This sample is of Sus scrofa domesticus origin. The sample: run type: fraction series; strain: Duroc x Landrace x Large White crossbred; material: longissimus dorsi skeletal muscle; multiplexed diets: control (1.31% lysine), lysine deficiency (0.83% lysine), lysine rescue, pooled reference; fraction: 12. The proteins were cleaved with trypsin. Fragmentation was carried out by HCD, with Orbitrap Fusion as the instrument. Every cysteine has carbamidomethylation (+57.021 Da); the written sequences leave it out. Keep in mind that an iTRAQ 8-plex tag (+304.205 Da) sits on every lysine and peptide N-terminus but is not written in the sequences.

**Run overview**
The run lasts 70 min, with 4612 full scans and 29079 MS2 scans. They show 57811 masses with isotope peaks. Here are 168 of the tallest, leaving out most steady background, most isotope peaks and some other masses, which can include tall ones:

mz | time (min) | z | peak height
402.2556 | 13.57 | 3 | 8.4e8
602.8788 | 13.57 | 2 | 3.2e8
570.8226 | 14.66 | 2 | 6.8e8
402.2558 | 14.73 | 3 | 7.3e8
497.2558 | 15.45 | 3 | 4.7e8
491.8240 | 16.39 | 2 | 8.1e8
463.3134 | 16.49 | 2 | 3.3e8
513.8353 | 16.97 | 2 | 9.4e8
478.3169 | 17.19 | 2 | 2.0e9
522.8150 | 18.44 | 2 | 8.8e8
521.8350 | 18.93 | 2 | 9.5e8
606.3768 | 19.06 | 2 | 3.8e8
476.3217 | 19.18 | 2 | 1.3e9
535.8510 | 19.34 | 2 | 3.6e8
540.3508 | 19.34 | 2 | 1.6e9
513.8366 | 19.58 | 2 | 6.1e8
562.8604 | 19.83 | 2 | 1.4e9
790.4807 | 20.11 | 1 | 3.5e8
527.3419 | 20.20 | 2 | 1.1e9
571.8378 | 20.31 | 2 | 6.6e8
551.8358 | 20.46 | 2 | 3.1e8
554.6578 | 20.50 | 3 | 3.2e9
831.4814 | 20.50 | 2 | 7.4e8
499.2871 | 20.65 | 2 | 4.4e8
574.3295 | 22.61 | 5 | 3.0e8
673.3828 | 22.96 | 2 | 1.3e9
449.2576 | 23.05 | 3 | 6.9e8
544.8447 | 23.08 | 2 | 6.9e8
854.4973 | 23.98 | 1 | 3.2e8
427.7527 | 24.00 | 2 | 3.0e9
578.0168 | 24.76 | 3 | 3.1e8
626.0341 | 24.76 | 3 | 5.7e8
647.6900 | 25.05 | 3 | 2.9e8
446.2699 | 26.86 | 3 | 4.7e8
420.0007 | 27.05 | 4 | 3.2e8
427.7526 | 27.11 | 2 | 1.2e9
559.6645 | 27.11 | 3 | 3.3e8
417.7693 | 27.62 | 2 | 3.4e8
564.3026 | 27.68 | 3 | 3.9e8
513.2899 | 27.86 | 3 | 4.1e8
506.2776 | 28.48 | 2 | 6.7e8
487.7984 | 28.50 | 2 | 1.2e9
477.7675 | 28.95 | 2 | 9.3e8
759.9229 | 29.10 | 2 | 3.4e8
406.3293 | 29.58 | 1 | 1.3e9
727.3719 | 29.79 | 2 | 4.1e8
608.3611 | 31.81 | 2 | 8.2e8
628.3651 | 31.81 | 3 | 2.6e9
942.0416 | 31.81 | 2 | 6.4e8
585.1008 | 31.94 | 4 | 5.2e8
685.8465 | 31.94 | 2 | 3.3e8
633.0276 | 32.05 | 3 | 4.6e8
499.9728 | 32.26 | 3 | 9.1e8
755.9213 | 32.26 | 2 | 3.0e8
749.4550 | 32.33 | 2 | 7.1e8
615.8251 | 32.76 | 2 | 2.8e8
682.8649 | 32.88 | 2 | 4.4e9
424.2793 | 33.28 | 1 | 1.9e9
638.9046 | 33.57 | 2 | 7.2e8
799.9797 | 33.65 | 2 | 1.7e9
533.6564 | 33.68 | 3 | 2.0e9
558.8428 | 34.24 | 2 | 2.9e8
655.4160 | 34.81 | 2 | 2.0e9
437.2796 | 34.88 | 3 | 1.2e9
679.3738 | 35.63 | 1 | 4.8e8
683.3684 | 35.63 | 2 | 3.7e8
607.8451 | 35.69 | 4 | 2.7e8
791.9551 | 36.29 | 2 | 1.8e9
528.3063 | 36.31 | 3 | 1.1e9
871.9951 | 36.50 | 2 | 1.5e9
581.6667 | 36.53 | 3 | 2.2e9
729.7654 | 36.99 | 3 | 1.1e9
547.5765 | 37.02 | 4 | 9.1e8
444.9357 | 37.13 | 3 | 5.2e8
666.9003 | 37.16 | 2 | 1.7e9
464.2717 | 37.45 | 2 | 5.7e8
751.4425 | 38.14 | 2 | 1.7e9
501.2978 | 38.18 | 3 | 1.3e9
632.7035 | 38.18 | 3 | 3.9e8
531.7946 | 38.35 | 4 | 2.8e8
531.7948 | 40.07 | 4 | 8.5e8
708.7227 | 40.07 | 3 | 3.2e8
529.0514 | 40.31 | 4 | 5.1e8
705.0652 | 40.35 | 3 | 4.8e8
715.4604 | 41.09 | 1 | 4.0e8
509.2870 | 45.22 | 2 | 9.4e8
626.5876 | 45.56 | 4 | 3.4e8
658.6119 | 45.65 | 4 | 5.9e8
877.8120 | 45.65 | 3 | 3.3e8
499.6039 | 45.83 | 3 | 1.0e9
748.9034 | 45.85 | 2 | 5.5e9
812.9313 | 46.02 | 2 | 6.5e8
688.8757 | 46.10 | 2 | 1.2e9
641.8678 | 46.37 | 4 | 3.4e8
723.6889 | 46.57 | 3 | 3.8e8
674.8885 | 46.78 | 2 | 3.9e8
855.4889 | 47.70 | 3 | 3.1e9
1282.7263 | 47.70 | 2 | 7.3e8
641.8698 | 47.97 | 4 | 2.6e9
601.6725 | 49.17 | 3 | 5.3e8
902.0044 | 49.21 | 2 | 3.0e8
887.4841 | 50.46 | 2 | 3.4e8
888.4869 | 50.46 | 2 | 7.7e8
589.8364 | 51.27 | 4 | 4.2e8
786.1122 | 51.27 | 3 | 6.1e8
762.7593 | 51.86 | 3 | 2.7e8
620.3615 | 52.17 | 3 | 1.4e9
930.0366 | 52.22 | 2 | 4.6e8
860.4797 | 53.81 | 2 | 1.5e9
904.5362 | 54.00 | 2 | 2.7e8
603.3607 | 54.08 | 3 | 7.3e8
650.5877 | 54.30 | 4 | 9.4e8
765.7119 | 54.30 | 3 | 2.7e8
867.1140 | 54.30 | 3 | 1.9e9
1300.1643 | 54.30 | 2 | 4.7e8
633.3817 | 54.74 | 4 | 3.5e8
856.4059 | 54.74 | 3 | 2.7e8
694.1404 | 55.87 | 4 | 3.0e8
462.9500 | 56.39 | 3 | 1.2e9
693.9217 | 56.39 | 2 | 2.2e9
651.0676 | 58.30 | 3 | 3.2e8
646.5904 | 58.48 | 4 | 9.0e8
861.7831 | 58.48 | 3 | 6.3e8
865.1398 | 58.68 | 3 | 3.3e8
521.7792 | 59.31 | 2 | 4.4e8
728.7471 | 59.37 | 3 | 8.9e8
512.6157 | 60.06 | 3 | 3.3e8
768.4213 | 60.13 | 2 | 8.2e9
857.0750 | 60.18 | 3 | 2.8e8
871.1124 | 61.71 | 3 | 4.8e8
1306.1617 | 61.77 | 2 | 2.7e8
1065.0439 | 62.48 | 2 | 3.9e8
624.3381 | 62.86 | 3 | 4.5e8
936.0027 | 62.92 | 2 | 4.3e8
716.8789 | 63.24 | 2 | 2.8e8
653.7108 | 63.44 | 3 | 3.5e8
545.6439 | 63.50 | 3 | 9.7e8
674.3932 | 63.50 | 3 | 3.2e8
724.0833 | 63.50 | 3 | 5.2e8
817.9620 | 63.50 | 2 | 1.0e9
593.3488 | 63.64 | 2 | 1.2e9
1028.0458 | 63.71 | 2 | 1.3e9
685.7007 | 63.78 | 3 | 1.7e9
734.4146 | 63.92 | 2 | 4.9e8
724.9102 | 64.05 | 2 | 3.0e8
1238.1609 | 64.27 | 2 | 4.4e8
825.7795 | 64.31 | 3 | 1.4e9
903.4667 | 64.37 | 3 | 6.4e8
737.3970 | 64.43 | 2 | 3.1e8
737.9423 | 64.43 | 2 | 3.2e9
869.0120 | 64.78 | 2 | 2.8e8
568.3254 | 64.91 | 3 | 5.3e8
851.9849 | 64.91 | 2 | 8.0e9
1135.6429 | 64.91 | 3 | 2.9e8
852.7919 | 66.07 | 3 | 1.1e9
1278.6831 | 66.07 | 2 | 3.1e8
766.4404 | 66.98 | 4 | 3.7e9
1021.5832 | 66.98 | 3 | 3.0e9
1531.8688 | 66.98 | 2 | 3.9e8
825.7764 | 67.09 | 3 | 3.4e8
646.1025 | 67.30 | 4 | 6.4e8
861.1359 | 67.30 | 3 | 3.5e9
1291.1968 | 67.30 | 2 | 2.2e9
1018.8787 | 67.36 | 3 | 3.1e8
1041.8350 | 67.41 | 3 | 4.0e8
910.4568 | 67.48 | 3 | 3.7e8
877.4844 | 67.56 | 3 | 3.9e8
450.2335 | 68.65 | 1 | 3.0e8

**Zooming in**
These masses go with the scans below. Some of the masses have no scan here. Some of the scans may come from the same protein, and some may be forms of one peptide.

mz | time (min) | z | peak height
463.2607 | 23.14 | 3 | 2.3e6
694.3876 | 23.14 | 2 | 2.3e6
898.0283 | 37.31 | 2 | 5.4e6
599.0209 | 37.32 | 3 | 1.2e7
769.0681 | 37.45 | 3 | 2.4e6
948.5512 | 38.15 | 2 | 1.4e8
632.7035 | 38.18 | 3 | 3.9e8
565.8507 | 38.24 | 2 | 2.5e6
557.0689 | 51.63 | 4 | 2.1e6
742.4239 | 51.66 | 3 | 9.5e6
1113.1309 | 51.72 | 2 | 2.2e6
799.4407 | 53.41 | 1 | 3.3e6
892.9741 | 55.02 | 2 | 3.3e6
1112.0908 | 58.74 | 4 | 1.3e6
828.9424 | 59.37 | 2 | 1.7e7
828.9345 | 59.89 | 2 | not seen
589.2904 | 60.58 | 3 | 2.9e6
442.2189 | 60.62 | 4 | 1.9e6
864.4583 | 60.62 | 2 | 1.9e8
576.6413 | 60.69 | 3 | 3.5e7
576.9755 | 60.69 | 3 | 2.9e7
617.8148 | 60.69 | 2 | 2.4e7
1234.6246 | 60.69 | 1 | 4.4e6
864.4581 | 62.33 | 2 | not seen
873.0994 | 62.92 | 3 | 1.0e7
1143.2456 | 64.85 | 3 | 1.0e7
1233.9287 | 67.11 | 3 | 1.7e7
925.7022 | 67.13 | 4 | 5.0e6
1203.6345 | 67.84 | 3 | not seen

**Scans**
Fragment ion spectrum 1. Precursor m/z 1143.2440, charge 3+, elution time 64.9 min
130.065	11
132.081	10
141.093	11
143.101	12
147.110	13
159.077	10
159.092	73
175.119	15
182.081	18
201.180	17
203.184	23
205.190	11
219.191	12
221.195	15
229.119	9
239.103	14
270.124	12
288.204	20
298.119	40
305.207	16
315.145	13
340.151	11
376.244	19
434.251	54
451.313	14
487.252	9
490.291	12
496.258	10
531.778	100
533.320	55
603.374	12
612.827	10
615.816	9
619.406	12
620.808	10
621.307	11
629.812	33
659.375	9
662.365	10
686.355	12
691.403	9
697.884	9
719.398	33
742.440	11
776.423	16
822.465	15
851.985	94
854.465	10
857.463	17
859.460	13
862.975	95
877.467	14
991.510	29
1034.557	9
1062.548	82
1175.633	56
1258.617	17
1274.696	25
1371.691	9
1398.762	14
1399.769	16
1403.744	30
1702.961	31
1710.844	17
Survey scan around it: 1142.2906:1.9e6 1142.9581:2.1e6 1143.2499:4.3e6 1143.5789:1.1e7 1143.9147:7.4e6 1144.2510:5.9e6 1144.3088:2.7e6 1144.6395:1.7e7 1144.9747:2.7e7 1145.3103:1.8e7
Proposed sequence: EVWGTNALVEWQPPKDDGNTEITGY
Confidence in the match: 99%
Labelled peaks:
- 159.09: imm. W
- 182.08: y1
- 239.10: y2
- 340.15: y3
- 434.25: b1
- 533.32: b2
- 691.40: a3
- 719.40: b3
- 742.44: int PPKD
- 776.42: b4
- 857.46: int PPKDD
- 859.46: b5-H2O
- 877.47: b5
- 991.51: b6
- 1034.56: a7
- 1062.55: b7
- 1175.63: b8
- 1274.70: b9
- 1403.74: b10
- 1710.84: y13

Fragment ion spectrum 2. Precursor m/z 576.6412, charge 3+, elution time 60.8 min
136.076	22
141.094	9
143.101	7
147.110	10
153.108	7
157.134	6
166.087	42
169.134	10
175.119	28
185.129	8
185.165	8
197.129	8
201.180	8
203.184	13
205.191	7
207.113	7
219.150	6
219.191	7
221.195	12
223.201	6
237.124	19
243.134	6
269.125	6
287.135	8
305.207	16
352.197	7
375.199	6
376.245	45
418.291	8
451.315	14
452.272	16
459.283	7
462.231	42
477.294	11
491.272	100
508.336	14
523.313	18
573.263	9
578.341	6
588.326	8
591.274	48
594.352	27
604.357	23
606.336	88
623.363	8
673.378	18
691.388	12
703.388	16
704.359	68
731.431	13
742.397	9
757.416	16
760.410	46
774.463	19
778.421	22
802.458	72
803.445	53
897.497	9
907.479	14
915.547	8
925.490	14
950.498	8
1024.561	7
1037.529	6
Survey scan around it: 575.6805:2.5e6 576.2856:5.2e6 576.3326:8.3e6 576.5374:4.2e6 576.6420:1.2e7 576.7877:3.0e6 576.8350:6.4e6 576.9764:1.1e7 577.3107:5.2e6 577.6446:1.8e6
Proposed sequence: ADISSFVIESAER
Confidence in the match: 99%
Labelled peaks:
- 175.12: y1
- 243.13: int IE
- 287.14: y2-NH3
- 375.20: y3
- 376.25: b1
- 462.23: y4
- 491.27: b2
- 573.26: y5-H2O
- 591.27: y5
- 604.36: b3
- 673.38: b4-H2O
- 691.39: b4
- 704.36: y6
- 760.41: b5-H2O
- 778.42: b5
- 897.50: a6
- 907.48: b6-H2O
- 925.49: b6
- 950.50: y8
- 1024.56: b7
- 1037.53: y9

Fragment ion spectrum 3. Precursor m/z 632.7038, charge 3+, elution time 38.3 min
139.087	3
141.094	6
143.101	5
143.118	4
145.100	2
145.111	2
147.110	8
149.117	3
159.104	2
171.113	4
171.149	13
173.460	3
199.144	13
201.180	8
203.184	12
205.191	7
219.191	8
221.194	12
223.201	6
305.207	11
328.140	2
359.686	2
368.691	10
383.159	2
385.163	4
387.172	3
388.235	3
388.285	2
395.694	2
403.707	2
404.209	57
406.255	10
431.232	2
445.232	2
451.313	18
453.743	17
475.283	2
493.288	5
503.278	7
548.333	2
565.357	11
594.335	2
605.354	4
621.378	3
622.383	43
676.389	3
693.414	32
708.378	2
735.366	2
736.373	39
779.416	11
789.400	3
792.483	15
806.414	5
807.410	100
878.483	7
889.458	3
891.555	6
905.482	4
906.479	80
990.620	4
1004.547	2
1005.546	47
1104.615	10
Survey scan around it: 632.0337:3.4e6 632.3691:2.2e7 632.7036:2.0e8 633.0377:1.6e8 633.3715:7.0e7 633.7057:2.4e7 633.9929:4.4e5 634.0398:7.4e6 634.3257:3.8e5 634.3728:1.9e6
Proposed sequence: TSENAVVVVAGNK
Confidence in the match: 99%
Labelled peaks:
- 143.12: int AV-CO
- 171.11: int AV
- 171.15: int VV-CO
- 199.14: int VV
- 388.24: y5-NH3²⁺
- 406.26: b1
- 451.31: y1
- 475.28: b2-H2O
- 493.29: b2
- 548.33: y2-NH3
- 565.36: y2
- 594.34: a3
- 605.35: y3-NH3
- 622.38: y3
- 676.39: y4-NH3
- 693.41: y4
- 708.38: a4
- 736.37: b4
- 779.42: a5
- 789.40: b5-H2O
- 792.48: y5
- 807.41: b5
- 878.48: a6
- 889.46: b6-NH3
- 891.56: y6
- 906.48: b6
- 990.62: y7
- 1005.55: b7
- 1104.62: b8

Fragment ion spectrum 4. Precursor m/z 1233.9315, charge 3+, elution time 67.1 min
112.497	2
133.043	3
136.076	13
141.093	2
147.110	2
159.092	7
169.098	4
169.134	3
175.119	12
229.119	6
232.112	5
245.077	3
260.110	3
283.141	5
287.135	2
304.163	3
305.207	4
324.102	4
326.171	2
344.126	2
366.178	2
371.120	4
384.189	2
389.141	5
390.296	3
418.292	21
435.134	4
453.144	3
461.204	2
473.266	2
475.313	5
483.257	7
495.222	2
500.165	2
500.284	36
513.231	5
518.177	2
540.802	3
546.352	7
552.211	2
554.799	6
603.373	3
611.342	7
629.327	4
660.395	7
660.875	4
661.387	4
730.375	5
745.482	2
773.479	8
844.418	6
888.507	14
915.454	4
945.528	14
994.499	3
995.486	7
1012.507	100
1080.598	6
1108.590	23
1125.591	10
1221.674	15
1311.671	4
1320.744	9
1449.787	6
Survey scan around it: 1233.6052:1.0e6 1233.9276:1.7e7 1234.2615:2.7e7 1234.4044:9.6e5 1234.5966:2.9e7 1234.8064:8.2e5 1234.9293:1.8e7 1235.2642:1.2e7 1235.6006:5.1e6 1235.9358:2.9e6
Proposed sequence: IGAGGIDGYLVEYCVEGSDEWIPANTEPVER
Confidence in the match: 99%
Labelled peaks:
- 133.04: imm. C(cam)
- 136.08: imm. Y
- 159.09: imm. W
- 169.10: int PA
- 175.12: y1
- 229.12: int ID
- 245.08: int DE
- 283.14: int PAN
- 287.14: y2-NH3
- 304.16: y2
- 324.10: int YC
- 326.17: int EPV
- 384.19: int PANT
- 390.30: a1
- 418.29: b1
- 435.13: int EYC-H2O
- 453.14: int EYC
- 475.31: b2
- 483.26: y4-NH3
- 500.28: y4
- 513.23: int PANTE
- 546.35: b3
- 552.21: int VEYC
- 603.37: b4
- 629.33: y5
- 660.40: b5
- 730.38: y6
- 745.48: a6
- 773.48: b6
- 844.42: y7
- 888.51: b7
- 915.45: y8
- 945.53: b8
- 994.50: y9-H2O
- 995.49: y9-NH3
- 1012.51: y9
- 1080.60: a9
- 1108.59: b9
- 1125.59: y10
- 1221.67: b10
- 1311.67: y11
- 1320.74: b11
- 1449.79: b12

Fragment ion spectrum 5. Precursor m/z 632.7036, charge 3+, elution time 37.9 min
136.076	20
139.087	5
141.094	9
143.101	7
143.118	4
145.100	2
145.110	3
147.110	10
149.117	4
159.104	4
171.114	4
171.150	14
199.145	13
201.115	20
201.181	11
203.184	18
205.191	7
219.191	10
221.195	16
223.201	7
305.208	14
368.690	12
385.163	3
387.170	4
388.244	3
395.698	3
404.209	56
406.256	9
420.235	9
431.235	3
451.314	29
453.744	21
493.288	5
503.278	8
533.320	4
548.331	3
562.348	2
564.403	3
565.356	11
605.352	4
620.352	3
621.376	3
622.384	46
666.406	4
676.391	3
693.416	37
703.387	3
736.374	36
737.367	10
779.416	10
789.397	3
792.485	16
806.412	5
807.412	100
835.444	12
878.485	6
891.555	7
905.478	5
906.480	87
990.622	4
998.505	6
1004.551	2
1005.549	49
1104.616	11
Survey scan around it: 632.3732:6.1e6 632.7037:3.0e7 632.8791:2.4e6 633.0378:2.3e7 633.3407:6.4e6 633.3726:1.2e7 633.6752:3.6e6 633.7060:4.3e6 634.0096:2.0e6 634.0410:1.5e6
Same precursor as scan 3 and at about the same time. Recurring here: scan 3's b8, y1, y2, y3, y4, y5, y6 and y7.
Proposed sequence: TSENAVVVVAGNK
Confidence in the match: 99%
Labelled peaks:
- 143.12: int AV-CO
- 171.11: int AV
- 171.15: int VV-CO
- 199.15: int VV
- 406.26: b1
- 451.31: y1
- 493.29: b2
- 548.33: y2-NH3
- 565.36: y2
- 605.35: y3-NH3
- 622.38: y3
- 676.39: y4-NH3
- 693.42: y4
- 736.37: b4
- 779.42: a5
- 789.40: b5-H2O
- 792.49: y5
- 807.41: b5
- 878.49: a6
- 891.56: y6
- 906.48: b6
- 990.62: y7
- 1005.55: b7
- 1104.62: b8

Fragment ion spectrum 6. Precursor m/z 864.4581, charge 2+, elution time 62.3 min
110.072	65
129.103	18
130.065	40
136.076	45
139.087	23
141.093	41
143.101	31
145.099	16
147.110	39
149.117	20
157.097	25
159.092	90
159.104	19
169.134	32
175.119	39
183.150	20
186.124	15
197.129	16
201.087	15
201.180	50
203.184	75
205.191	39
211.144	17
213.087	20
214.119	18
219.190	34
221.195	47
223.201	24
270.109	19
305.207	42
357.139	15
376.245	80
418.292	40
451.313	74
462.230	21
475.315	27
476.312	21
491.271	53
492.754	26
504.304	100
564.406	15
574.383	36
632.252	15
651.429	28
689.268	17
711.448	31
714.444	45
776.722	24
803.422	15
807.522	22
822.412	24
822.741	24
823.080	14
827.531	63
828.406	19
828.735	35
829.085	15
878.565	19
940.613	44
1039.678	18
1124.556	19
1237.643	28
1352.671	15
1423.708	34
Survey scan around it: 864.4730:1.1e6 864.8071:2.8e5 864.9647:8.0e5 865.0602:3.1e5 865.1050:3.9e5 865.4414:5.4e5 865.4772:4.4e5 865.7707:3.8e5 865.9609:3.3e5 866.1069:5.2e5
Same neutral mass as scan 2, at another charge. Recurring here: scan 2's b1, b2, y1 and y4.
Proposed sequence: ADISSFVIESAER
Confidence in the match: 90%
Labelled peaks:
- 175.12: y1
- 376.25: b1
- 462.23: y4
- 491.27: b2
- 803.42: y7
- 1124.56: y10
- 1237.64: y11
- 1352.67: y12

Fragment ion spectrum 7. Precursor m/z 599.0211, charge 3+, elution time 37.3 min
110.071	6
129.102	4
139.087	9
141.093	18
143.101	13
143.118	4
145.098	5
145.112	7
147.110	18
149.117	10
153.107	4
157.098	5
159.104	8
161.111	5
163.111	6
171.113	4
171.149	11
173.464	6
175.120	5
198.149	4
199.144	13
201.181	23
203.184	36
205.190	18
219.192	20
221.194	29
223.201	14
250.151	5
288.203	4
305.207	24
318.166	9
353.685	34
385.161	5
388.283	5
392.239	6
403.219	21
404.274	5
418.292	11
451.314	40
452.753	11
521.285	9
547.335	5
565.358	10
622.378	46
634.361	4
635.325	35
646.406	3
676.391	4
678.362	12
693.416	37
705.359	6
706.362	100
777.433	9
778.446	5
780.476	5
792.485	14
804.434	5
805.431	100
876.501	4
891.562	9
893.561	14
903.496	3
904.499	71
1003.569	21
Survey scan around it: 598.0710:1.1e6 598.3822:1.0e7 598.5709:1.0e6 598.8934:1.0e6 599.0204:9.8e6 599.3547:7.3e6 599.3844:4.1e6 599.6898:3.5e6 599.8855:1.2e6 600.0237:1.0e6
Compared with scan 5, the neutral mass is about 101.05 Da lighter. Shared peaks include that scan's y1, y2, y3, y4 and y5. Moved by the same mass: scan 5's b2 to 392.24 (b1 here), b4 to 635.33 (b3 here), b5 to 706.36 (b4 here), b6 to 805.43 (b5 here), b7 to 904.50 (b6 here).
Proposed sequence: SENAVVVVAGNK
Confidence in the match: 99%
Labelled peaks:
- 143.12: int AV-CO
- 171.11: int AV
- 171.15: int VV-CO
- 199.14: int VV
- 392.24: b1
- 451.31: y1
- 521.29: b2
- 565.36: y2
- 622.38: y3
- 635.33: b3
- 676.39: y4-NH3
- 693.42: y4
- 706.36: b4
- 777.43: a5
- 792.49: y5
- 805.43: b5
- 876.50: a6
- 904.50: b6
- 1003.57: b7

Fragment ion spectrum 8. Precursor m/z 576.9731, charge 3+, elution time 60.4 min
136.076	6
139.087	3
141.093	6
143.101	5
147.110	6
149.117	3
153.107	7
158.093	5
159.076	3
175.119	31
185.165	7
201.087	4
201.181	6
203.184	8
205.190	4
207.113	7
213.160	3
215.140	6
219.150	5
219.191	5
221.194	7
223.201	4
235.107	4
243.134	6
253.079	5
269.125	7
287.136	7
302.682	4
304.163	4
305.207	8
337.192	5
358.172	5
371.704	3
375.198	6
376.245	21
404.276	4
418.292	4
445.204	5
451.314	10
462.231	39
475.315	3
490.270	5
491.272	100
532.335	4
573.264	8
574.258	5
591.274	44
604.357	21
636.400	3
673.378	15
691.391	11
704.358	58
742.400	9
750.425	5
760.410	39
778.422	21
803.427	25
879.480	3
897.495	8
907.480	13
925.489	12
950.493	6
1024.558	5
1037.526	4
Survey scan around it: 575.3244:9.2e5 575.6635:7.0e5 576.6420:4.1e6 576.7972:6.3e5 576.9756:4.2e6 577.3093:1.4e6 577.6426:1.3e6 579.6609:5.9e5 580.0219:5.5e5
Proposed sequence: ADISSFVIESAER via the M+1 peak
Confidence in the match: 99%
Labelled peaks:
- 158.09: y1-NH3
- 159.08: int SA
- 175.12: y1
- 185.17: int VI-CO
- 201.09: int AE
- 207.11: int SF-CO
- 213.16: int VI
- 215.14: int IE-CO
- 235.11: int SF
- 243.13: int IE
- 287.14: y2-NH3
- 304.16: y2
- 358.17: y3-NH3
- 375.20: y3
- 376.25: b1
- 445.20: y4-NH3
- 462.23: y4
- 491.27: b2
- 573.26: y5-H2O
- 591.27: y5
- 604.36: b3
- 673.38: b4-H2O
- 691.39: b4
- 704.36: y6
- 750.43: a5
- 760.41: b5-H2O
- 778.42: b5
- 803.43: y7
- 897.50: a6
- 907.48: b6-H2O
- 925.49: b6
- 950.49: y8
- 1024.56: b7
- 1037.53: y9

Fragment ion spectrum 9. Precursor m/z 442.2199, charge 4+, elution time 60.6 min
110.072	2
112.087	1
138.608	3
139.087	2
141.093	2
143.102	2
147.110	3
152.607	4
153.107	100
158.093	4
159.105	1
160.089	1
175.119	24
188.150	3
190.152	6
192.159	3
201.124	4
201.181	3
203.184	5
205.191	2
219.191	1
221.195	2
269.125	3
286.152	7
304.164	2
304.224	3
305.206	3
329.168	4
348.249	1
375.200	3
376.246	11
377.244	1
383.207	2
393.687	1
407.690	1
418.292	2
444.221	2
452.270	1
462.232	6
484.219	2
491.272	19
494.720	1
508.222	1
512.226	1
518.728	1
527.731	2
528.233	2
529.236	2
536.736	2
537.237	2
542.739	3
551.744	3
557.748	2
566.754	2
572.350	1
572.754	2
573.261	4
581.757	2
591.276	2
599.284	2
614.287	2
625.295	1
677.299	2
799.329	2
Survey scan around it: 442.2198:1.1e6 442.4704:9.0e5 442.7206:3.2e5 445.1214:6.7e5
Compared with scan 2, the neutral mass is about 37.95 Da heavier. The peaks in common include that scan's b1, b2, y1, y3 and y4.
Proposed sequence: ADISSFVIESAER with a potassium ion in place of a proton (+37.956 Da) (unlocalised)
Confidence in the match: 90%
Labelled peaks:
- 112.09: imm. R-NH3
- 158.09: y1-NH3
- 175.12: y1
- 286.15: y2-H2O
- 304.16: y2
- 348.25: a1
- 375.20: y3
- 376.25: b1
- 444.22: y4-H2O
- 462.23: y4
- 491.27: b2
- 494.72: y8²⁺
- 529.24: y9-H2O²⁺
- 572.75: y10-H2O²⁺
- 581.76: y10²⁺

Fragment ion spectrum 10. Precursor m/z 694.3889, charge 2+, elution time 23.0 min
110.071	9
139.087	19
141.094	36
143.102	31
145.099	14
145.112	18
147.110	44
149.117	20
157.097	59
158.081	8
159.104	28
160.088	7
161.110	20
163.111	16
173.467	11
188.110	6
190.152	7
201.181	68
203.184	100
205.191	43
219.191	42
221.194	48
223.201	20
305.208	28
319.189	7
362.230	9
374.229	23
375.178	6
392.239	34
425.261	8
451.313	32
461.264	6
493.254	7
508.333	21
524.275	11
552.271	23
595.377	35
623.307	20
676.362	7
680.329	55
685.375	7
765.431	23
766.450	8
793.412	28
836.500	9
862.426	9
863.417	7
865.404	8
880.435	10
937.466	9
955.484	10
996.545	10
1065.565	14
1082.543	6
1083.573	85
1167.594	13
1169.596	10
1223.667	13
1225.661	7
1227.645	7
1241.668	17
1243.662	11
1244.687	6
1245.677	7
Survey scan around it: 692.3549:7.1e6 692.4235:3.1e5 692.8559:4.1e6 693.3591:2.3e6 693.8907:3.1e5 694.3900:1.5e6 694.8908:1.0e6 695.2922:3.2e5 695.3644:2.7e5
Proposed sequence: SCAGISGK
Confidence in the match: 99%
Labelled peaks:
- 305.21: intact tag
- 374.23: y5-H2O²⁺
- 392.24: b1
- 451.31: y1
- 508.33: y2
- 524.28: a2
- 552.27: b2
- 595.38: y3
- 623.31: b3
- 680.33: b4
- 685.38: precursor-H2O²⁺
- 793.41: b5
- 836.50: y6
- 862.43: b6-H2O
- 880.44: b6
- 937.47: b7
- 996.55: y7

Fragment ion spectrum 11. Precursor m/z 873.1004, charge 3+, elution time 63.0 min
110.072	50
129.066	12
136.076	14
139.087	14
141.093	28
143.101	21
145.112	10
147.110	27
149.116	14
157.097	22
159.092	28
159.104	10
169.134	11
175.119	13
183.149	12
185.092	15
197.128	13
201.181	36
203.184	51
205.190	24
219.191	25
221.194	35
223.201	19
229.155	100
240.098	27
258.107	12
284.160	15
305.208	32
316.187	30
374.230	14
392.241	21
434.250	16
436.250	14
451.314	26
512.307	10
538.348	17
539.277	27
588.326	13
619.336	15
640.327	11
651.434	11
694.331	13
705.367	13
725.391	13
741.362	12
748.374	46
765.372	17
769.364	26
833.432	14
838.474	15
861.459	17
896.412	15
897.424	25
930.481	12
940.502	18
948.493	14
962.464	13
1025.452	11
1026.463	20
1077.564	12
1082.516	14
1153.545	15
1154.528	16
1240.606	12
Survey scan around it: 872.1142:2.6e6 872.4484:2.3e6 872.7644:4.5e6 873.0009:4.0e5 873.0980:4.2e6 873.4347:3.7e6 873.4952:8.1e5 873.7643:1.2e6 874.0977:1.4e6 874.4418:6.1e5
Proposed sequence: ENAEISWDQSAEDLHNWIR
Confidence in the match: 90%
Labelled peaks:
- 110.07: imm. H
- 159.09: imm. W
- 175.12: y1
- 434.25: b1
- 588.33: y4
- 619.34: b3
- 725.39: y5
- 748.37: b4
- 838.47: y6
- 861.46: b5
- 930.48: b6-H2O
- 948.49: b6
- 1026.46: y17-H2O²⁺
- 1082.52: y8
- 1240.61: y10
Probably mixed in: MEEAMEGATATLHCELSK (3+), giving y2 538.35, y3 651.43, b4 765.37, b5 896.41, y5 940.50, b6 1025.45, y6 1077.56

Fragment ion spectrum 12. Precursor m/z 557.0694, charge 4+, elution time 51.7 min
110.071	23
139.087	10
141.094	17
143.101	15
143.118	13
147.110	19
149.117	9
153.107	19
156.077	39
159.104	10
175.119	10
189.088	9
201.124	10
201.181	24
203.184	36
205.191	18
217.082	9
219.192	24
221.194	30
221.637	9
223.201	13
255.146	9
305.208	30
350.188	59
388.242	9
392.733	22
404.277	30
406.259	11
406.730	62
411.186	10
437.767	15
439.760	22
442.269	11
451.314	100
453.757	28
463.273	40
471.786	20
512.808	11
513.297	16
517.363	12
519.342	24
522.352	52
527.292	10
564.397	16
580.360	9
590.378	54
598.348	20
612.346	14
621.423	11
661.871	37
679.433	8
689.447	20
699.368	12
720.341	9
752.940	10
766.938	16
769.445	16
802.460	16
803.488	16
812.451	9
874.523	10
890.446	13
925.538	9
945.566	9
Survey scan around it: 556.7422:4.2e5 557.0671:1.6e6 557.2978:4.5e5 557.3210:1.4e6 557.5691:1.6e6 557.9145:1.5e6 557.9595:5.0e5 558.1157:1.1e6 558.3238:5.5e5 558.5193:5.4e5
Proposed sequence: TLAVNAAQDSTDLVAK
Confidence in the match: 99%
Labelled peaks:
- 406.26: b1
- 451.31: y1
- 519.34: b2
- 522.35: y2
- 590.38: b3
- 621.42: y3
- 689.45: b4
- 803.49: b5
- 874.52: b6
- 945.57: b7

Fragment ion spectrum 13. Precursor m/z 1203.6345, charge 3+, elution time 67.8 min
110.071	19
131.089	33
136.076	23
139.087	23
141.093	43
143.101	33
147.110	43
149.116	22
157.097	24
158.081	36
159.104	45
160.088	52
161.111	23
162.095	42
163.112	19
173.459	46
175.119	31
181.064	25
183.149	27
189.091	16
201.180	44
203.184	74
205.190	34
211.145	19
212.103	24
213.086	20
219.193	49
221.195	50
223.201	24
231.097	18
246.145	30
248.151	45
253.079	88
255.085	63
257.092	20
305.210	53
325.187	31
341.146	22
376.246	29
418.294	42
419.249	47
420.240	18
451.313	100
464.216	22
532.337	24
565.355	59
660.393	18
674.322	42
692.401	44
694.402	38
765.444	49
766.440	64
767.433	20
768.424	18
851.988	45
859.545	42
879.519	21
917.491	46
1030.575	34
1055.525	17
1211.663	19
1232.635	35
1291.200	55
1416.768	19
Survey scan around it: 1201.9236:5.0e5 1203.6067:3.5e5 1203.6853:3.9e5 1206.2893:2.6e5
Proposed sequence: no confident match

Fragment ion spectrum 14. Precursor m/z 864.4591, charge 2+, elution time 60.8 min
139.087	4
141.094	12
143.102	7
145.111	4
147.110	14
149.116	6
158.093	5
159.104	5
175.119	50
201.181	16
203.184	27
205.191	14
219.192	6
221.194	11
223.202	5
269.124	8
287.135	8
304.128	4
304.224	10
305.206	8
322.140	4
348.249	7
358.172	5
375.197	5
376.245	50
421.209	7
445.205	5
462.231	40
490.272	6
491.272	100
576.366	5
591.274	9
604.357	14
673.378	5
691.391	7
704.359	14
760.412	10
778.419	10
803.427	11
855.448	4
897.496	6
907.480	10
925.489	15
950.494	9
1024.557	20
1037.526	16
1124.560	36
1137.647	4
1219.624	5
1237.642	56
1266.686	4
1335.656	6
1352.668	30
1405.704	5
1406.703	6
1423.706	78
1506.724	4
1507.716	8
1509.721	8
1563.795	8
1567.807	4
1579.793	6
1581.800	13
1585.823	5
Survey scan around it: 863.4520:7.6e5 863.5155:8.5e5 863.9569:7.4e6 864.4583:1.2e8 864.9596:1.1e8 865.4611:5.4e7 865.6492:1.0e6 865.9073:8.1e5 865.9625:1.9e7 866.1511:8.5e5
Same neutral mass as scan 2, at another charge and at about the same time. Shared peaks include scan 2's b7, y1, y3, y4, y5, y6, y8 and y9.
Proposed sequence: ADISSFVIESAER
Confidence in the match: 99%
Labelled peaks:
- 158.09: y1-NH3
- 175.12: y1
- 287.14: y2-NH3
- 304.13: int SSF-H2O
- 322.14: int SSF
- 348.25: a1
- 358.17: y3-NH3
- 375.20: y3
- 376.25: b1
- 421.21: int SSFV
- 445.21: y4-NH3
- 462.23: y4
- 491.27: b2
- 576.37: a3
- 591.27: y5
- 604.36: b3
- 673.38: b4-H2O
- 691.39: b4
- 704.36: y6
- 760.41: b5-H2O
- 778.42: b5
- 803.43: y7
- 855.45: precursor-H2O²⁺
- 897.50: a6
- 907.48: b6-H2O
- 925.49: b6
- 950.49: y8
- 1024.56: b7
- 1037.53: y9
- 1124.56: y10
- 1137.65: b8
- 1219.62: y11-H2O
- 1237.64: y11
- 1266.69: b9
- 1335.66: y12-NH3
- 1352.67: y12

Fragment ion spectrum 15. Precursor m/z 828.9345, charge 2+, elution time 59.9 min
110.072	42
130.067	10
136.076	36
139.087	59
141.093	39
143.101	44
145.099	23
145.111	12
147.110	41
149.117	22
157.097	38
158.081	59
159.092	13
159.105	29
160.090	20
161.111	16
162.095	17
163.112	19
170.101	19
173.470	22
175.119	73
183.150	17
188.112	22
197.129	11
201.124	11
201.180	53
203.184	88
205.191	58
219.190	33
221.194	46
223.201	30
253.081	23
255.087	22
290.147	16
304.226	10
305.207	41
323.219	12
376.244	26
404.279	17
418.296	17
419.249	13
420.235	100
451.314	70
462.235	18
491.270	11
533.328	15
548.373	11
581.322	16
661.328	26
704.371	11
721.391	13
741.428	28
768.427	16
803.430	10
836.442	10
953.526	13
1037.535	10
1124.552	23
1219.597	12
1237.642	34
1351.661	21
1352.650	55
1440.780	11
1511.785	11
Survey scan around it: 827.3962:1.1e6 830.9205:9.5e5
Compared with scan 6, this peptide measures about 71.05 Da lighter. Shared peaks include scan 6's y1, y4, y7, y10 and y11. Shifted by that mass: scan 6's b2 to 420.24 (b1 here).
Proposed sequence: DISSFVIESAER
Confidence in the match: 99%
Labelled peaks:
- 175.12: y1
- 420.24: b1
- 462.24: y4
- 533.33: b2
- 704.37: y6
- 803.43: y7
- 836.44: b5-H2O
- 953.53: b6
- 1037.54: y9
- 1124.55: y10
- 1237.64: y11

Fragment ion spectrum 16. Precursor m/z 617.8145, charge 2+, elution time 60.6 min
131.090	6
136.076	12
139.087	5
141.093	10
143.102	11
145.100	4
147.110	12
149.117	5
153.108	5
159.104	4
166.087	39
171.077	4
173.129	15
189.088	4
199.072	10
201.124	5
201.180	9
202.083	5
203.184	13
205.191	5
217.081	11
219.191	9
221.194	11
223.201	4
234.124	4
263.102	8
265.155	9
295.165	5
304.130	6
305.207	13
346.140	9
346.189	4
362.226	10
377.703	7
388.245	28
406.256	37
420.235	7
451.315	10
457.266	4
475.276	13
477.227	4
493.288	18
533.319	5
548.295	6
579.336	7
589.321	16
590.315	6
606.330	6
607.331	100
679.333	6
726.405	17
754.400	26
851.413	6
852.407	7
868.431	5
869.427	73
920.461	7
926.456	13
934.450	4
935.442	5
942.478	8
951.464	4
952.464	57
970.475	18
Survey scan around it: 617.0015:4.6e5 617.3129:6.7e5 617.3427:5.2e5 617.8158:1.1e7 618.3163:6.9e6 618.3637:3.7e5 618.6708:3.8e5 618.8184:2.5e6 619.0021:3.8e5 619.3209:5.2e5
Proposed sequence: TSNFDTVF
Confidence in the match: 99%
Labelled peaks:
- 166.09: y1
- 173.13: int TV-CO
- 189.09: int DT-CO
- 199.07: int DT-H2O
- 201.12: int TV
- 202.08: int SN
- 217.08: int DT
- 263.10: int FD
- 265.16: y2
- 406.26: b1
- 475.28: b2-H2O
- 493.29: b2
- 579.34: a3
- 589.32: b3-H2O
- 590.32: b3-NH3
- 607.33: b3
- 726.41: a4
- 754.40: b4
- 851.41: b5-H2O
- 852.41: b5-NH3
- 869.43: b5
- 942.48: a6
- 952.46: b6-H2O
- 970.48: b6

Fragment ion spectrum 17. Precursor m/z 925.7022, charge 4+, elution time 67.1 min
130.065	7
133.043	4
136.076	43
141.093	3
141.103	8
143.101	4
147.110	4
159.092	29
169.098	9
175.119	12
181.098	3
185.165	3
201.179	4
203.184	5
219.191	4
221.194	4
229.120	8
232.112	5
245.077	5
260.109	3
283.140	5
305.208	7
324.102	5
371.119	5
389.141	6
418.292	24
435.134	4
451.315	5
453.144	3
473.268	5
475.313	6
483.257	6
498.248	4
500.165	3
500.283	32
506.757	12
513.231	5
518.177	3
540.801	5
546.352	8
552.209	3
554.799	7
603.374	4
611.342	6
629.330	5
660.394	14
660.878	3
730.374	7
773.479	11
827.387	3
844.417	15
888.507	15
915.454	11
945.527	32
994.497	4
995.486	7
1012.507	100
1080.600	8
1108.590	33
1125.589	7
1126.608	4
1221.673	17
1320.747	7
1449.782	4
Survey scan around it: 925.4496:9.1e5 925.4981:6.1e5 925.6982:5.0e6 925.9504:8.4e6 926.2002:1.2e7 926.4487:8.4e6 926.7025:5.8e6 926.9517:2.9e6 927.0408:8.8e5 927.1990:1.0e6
Same neutral mass as scan 4, in a different charge state and at about the same time. Shared peaks include that scan's y1, y4, y5, y6, y7, y8, y9 and y10.
Proposed sequence: IGAGGIDGYLVEYCVEGSDEWIPANTEPVER
Confidence in the match: 99%
Labelled peaks:
- 133.04: imm. C(cam)
- 136.08: imm. Y
- 141.10: int PA-CO
- 159.09: imm. W
- 169.10: int PA
- 175.12: y1
- 229.12: int ID
- 245.08: int DE
- 283.14: int PAN
- 324.10: int YC
- 418.29: b1
- 435.13: int EYC-H2O
- 453.14: int EYC
- 475.31: b2
- 483.26: y4-NH3
- 498.25: y9-NH3²⁺
- 500.28: y4
- 506.76: y9²⁺
- 513.23: int PANTE
- 546.35: b3
- 552.21: int VEYC
- 603.37: b4
- 629.33: y5
- 660.39: b5
- 730.37: y6
- 773.48: b6
- 827.39: y7-NH3
- 844.42: y7
- 888.51: b7
- 915.45: y8
- 945.53: b8
- 994.50: y9-H2O
- 995.49: y9-NH3
- 1012.51: y9
- 1080.60: a9
- 1108.59: b9
- 1125.59: y10
- 1221.67: b10
- 1320.75: b11
- 1449.78: b12

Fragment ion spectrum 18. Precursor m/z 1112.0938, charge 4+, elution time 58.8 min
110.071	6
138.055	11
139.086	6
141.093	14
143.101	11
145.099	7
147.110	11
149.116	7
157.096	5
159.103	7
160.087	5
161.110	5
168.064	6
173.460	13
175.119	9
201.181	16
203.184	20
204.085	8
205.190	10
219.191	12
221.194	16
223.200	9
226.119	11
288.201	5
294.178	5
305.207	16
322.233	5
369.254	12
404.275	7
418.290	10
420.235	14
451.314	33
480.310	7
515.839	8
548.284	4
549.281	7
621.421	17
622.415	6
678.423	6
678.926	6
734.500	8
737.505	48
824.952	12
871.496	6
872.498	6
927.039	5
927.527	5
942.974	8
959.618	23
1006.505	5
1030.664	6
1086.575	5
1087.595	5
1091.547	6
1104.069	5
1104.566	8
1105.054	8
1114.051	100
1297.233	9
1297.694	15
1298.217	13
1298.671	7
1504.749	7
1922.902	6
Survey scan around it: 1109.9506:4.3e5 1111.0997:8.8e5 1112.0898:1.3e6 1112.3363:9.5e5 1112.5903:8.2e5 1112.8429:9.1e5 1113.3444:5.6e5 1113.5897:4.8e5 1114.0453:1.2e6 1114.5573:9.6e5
Proposed sequence: KPPVPLDWAEVQSQGEETNASDQQNEPQLGLK
Confidence in the match: 90%
Labelled peaks:
- 294.18: int PPV
- 305.21: intact tag
- 369.25: b1²⁺
- 451.31: y1
- 480.31: y6²⁺
- 515.84: b4²⁺
- 621.42: y3
- 678.42: b7²⁺
- 678.93: b7²⁺ 13C
- 734.50: y4
- 737.51: b1
- 871.50: b10²⁺
- 959.62: y6
- 1030.66: b4

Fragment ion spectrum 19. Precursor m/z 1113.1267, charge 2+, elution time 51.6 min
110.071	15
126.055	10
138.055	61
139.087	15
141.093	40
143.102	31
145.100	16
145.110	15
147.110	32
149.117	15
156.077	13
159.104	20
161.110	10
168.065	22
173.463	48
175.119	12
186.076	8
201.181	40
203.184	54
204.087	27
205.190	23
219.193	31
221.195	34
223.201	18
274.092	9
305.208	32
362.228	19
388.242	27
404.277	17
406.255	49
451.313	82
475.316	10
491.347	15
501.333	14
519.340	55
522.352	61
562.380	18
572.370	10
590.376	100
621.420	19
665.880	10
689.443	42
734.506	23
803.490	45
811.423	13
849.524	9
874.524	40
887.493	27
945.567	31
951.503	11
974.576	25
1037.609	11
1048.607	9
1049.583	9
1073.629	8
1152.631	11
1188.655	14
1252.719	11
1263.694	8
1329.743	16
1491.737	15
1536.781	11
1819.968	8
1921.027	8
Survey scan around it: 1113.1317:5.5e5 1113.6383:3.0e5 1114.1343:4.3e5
The same neutral mass as scan 12, at another charge and at about the same time. Recurring here: that scan's b3, b4, b5, b6, b7, y1, y2 and y3.
Proposed sequence: TLAVNAAQDSTDLVAK
Confidence in the match: 99%
Labelled peaks:
- 305.21: intact tag
- 406.26: b1
- 451.31: y1
- 491.35: a2
- 501.33: b2-H2O
- 519.34: b2
- 522.35: y2
- 562.38: a3
- 572.37: b3-H2O
- 590.38: b3
- 621.42: y3
- 689.44: b4
- 734.51: y4
- 803.49: b5
- 849.52: y5
- 874.52: b6
- 945.57: b7
- 1037.61: y7
- 1073.63: b8
- 1152.63: y8
- 1188.66: b9
- 1491.74: b12
- 1536.78: y12
- 1819.97: y15

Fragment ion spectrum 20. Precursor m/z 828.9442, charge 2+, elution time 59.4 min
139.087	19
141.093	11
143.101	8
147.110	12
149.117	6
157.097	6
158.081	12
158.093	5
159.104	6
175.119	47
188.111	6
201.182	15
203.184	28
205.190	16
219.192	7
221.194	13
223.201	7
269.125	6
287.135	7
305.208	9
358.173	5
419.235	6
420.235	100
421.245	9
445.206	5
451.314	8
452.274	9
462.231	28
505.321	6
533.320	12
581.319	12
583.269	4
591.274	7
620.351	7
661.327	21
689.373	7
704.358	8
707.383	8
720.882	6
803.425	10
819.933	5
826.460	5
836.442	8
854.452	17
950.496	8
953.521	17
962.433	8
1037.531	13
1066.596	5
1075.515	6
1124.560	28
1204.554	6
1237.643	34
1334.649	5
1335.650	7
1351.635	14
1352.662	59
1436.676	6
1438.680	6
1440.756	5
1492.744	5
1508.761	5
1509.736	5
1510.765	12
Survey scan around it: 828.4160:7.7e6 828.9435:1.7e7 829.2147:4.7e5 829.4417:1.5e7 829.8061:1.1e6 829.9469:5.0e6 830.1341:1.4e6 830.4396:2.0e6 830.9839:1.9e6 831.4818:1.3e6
Same precursor as scan 15. Recurring here: scan 15's b6, y1, y4, y6, y7, y9, y10 and y11.
Proposed sequence: DISSFVIESAER
Confidence in the match: 99%
Labelled peaks:
- 158.09: y1-NH3
- 175.12: y1
- 287.14: y2-NH3
- 358.17: y3-NH3
- 420.24: b1
- 445.21: y4-NH3
- 462.23: y4
- 505.32: a2
- 533.32: b2
- 591.27: y5
- 620.35: b3
- 689.37: b4-H2O
- 704.36: y6
- 707.38: b4
- 803.43: y7
- 819.93: precursor-H2O²⁺
- 826.46: a5
- 836.44: b5-H2O
- 854.45: b5
- 950.50: y8
- 953.52: b6
- 1037.53: y9
- 1066.60: b7
- 1124.56: y10
- 1237.64: y11

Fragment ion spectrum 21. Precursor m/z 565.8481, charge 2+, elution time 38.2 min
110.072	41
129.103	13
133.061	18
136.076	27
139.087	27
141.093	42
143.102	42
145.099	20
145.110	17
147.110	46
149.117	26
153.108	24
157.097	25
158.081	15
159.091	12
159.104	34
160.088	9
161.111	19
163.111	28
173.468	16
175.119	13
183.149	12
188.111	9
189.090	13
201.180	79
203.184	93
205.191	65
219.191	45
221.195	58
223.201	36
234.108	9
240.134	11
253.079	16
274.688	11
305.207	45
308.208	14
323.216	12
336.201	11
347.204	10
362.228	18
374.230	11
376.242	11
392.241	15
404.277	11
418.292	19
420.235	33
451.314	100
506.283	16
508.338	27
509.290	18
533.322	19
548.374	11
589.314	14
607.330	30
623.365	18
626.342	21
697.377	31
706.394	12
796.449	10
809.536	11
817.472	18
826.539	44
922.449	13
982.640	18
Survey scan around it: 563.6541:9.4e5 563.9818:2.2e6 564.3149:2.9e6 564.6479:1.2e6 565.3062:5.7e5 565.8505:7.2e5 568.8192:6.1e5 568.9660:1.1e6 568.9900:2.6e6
Proposed sequence: no reliable match

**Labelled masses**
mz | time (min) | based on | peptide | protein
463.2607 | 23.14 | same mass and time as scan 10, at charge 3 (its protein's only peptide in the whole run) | SCAGISGK | KDELR1 (rests on one peptide)
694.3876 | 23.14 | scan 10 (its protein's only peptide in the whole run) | SCAGISGK | KDELR1 (rests on one peptide)
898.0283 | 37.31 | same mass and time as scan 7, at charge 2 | SENAVVVVAGNK | MYBPC2
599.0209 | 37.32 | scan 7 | SENAVVVVAGNK | MYBPC2
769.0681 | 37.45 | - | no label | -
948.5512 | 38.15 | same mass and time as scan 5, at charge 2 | TSENAVVVVAGNK | MYBPC2
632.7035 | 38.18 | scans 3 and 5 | TSENAVVVVAGNK | MYBPC2
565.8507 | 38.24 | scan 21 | no label | -
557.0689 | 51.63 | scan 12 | TLAVNAAQDSTDLVAK | T-complex protein 1 subunit alpha (A0A8D1D132)
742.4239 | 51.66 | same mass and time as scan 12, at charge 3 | TLAVNAAQDSTDLVAK | T-complex protein 1 subunit alpha (A0A8D1D132)
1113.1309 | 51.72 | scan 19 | TLAVNAAQDSTDLVAK | T-complex protein 1 subunit alpha (A0A8D1D132)
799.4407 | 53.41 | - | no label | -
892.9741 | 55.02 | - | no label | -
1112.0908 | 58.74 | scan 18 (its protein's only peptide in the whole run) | KPPVPLDWAEVQSQGEETNASDQQNEPQLGLK | SUMO-activating enzyme subunit 2 (A0A8D2BIX1) (rests on one peptide)
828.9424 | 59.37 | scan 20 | DISSFVIESAER | MYBPC2
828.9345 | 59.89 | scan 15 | DISSFVIESAER | MYBPC2
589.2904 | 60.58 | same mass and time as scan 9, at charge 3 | ADISSFVIESAER + a potassium ion in place of a proton (+37.956 Da) (site open) | MYBPC2
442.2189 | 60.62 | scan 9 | ADISSFVIESAER and a potassium ion in place of a proton (+37.956 Da), position not fixed by the fragments | MYBPC2
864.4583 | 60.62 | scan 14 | ADISSFVIESAER | MYBPC2
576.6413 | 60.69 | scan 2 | ADISSFVIESAER | MYBPC2
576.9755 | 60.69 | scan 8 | ADISSFVIESAER via the M+1 peak | MYBPC2
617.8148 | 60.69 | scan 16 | TSNFDTVF | MYBPC2
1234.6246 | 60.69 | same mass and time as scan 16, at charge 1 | TSNFDTVF | MYBPC2
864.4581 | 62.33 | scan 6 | ADISSFVIESAER | MYBPC2
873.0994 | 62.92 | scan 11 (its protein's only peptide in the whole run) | ENAEISWDQSAEDLHNWIR | formyltetrahydrofolate dehydrogenase (A0A480RJA2) (rests on one peptide)
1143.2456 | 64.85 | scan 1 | EVWGTNALVEWQPPKDDGNTEITGY | MYBPC2
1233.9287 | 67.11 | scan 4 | IGAGGIDGYLVEYCVEGSDEWIPANTEPVER | MYBPC2
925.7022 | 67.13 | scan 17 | IGAGGIDGYLVEYCVEGSDEWIPANTEPVER | MYBPC2
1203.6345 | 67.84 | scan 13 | no label | -

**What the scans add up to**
- Scans 1, 2, 3, 4, 5, 6, 7, 8, 9, 14, 15, 16, 17 and 20: 7 peptides of Myosin-binding protein C, fast-type (MYBPC2, A0A8D1P080). These scans cover residues 548-560, 597-609, 762-792, 933-940 and 986-1010 of its 1184 residues.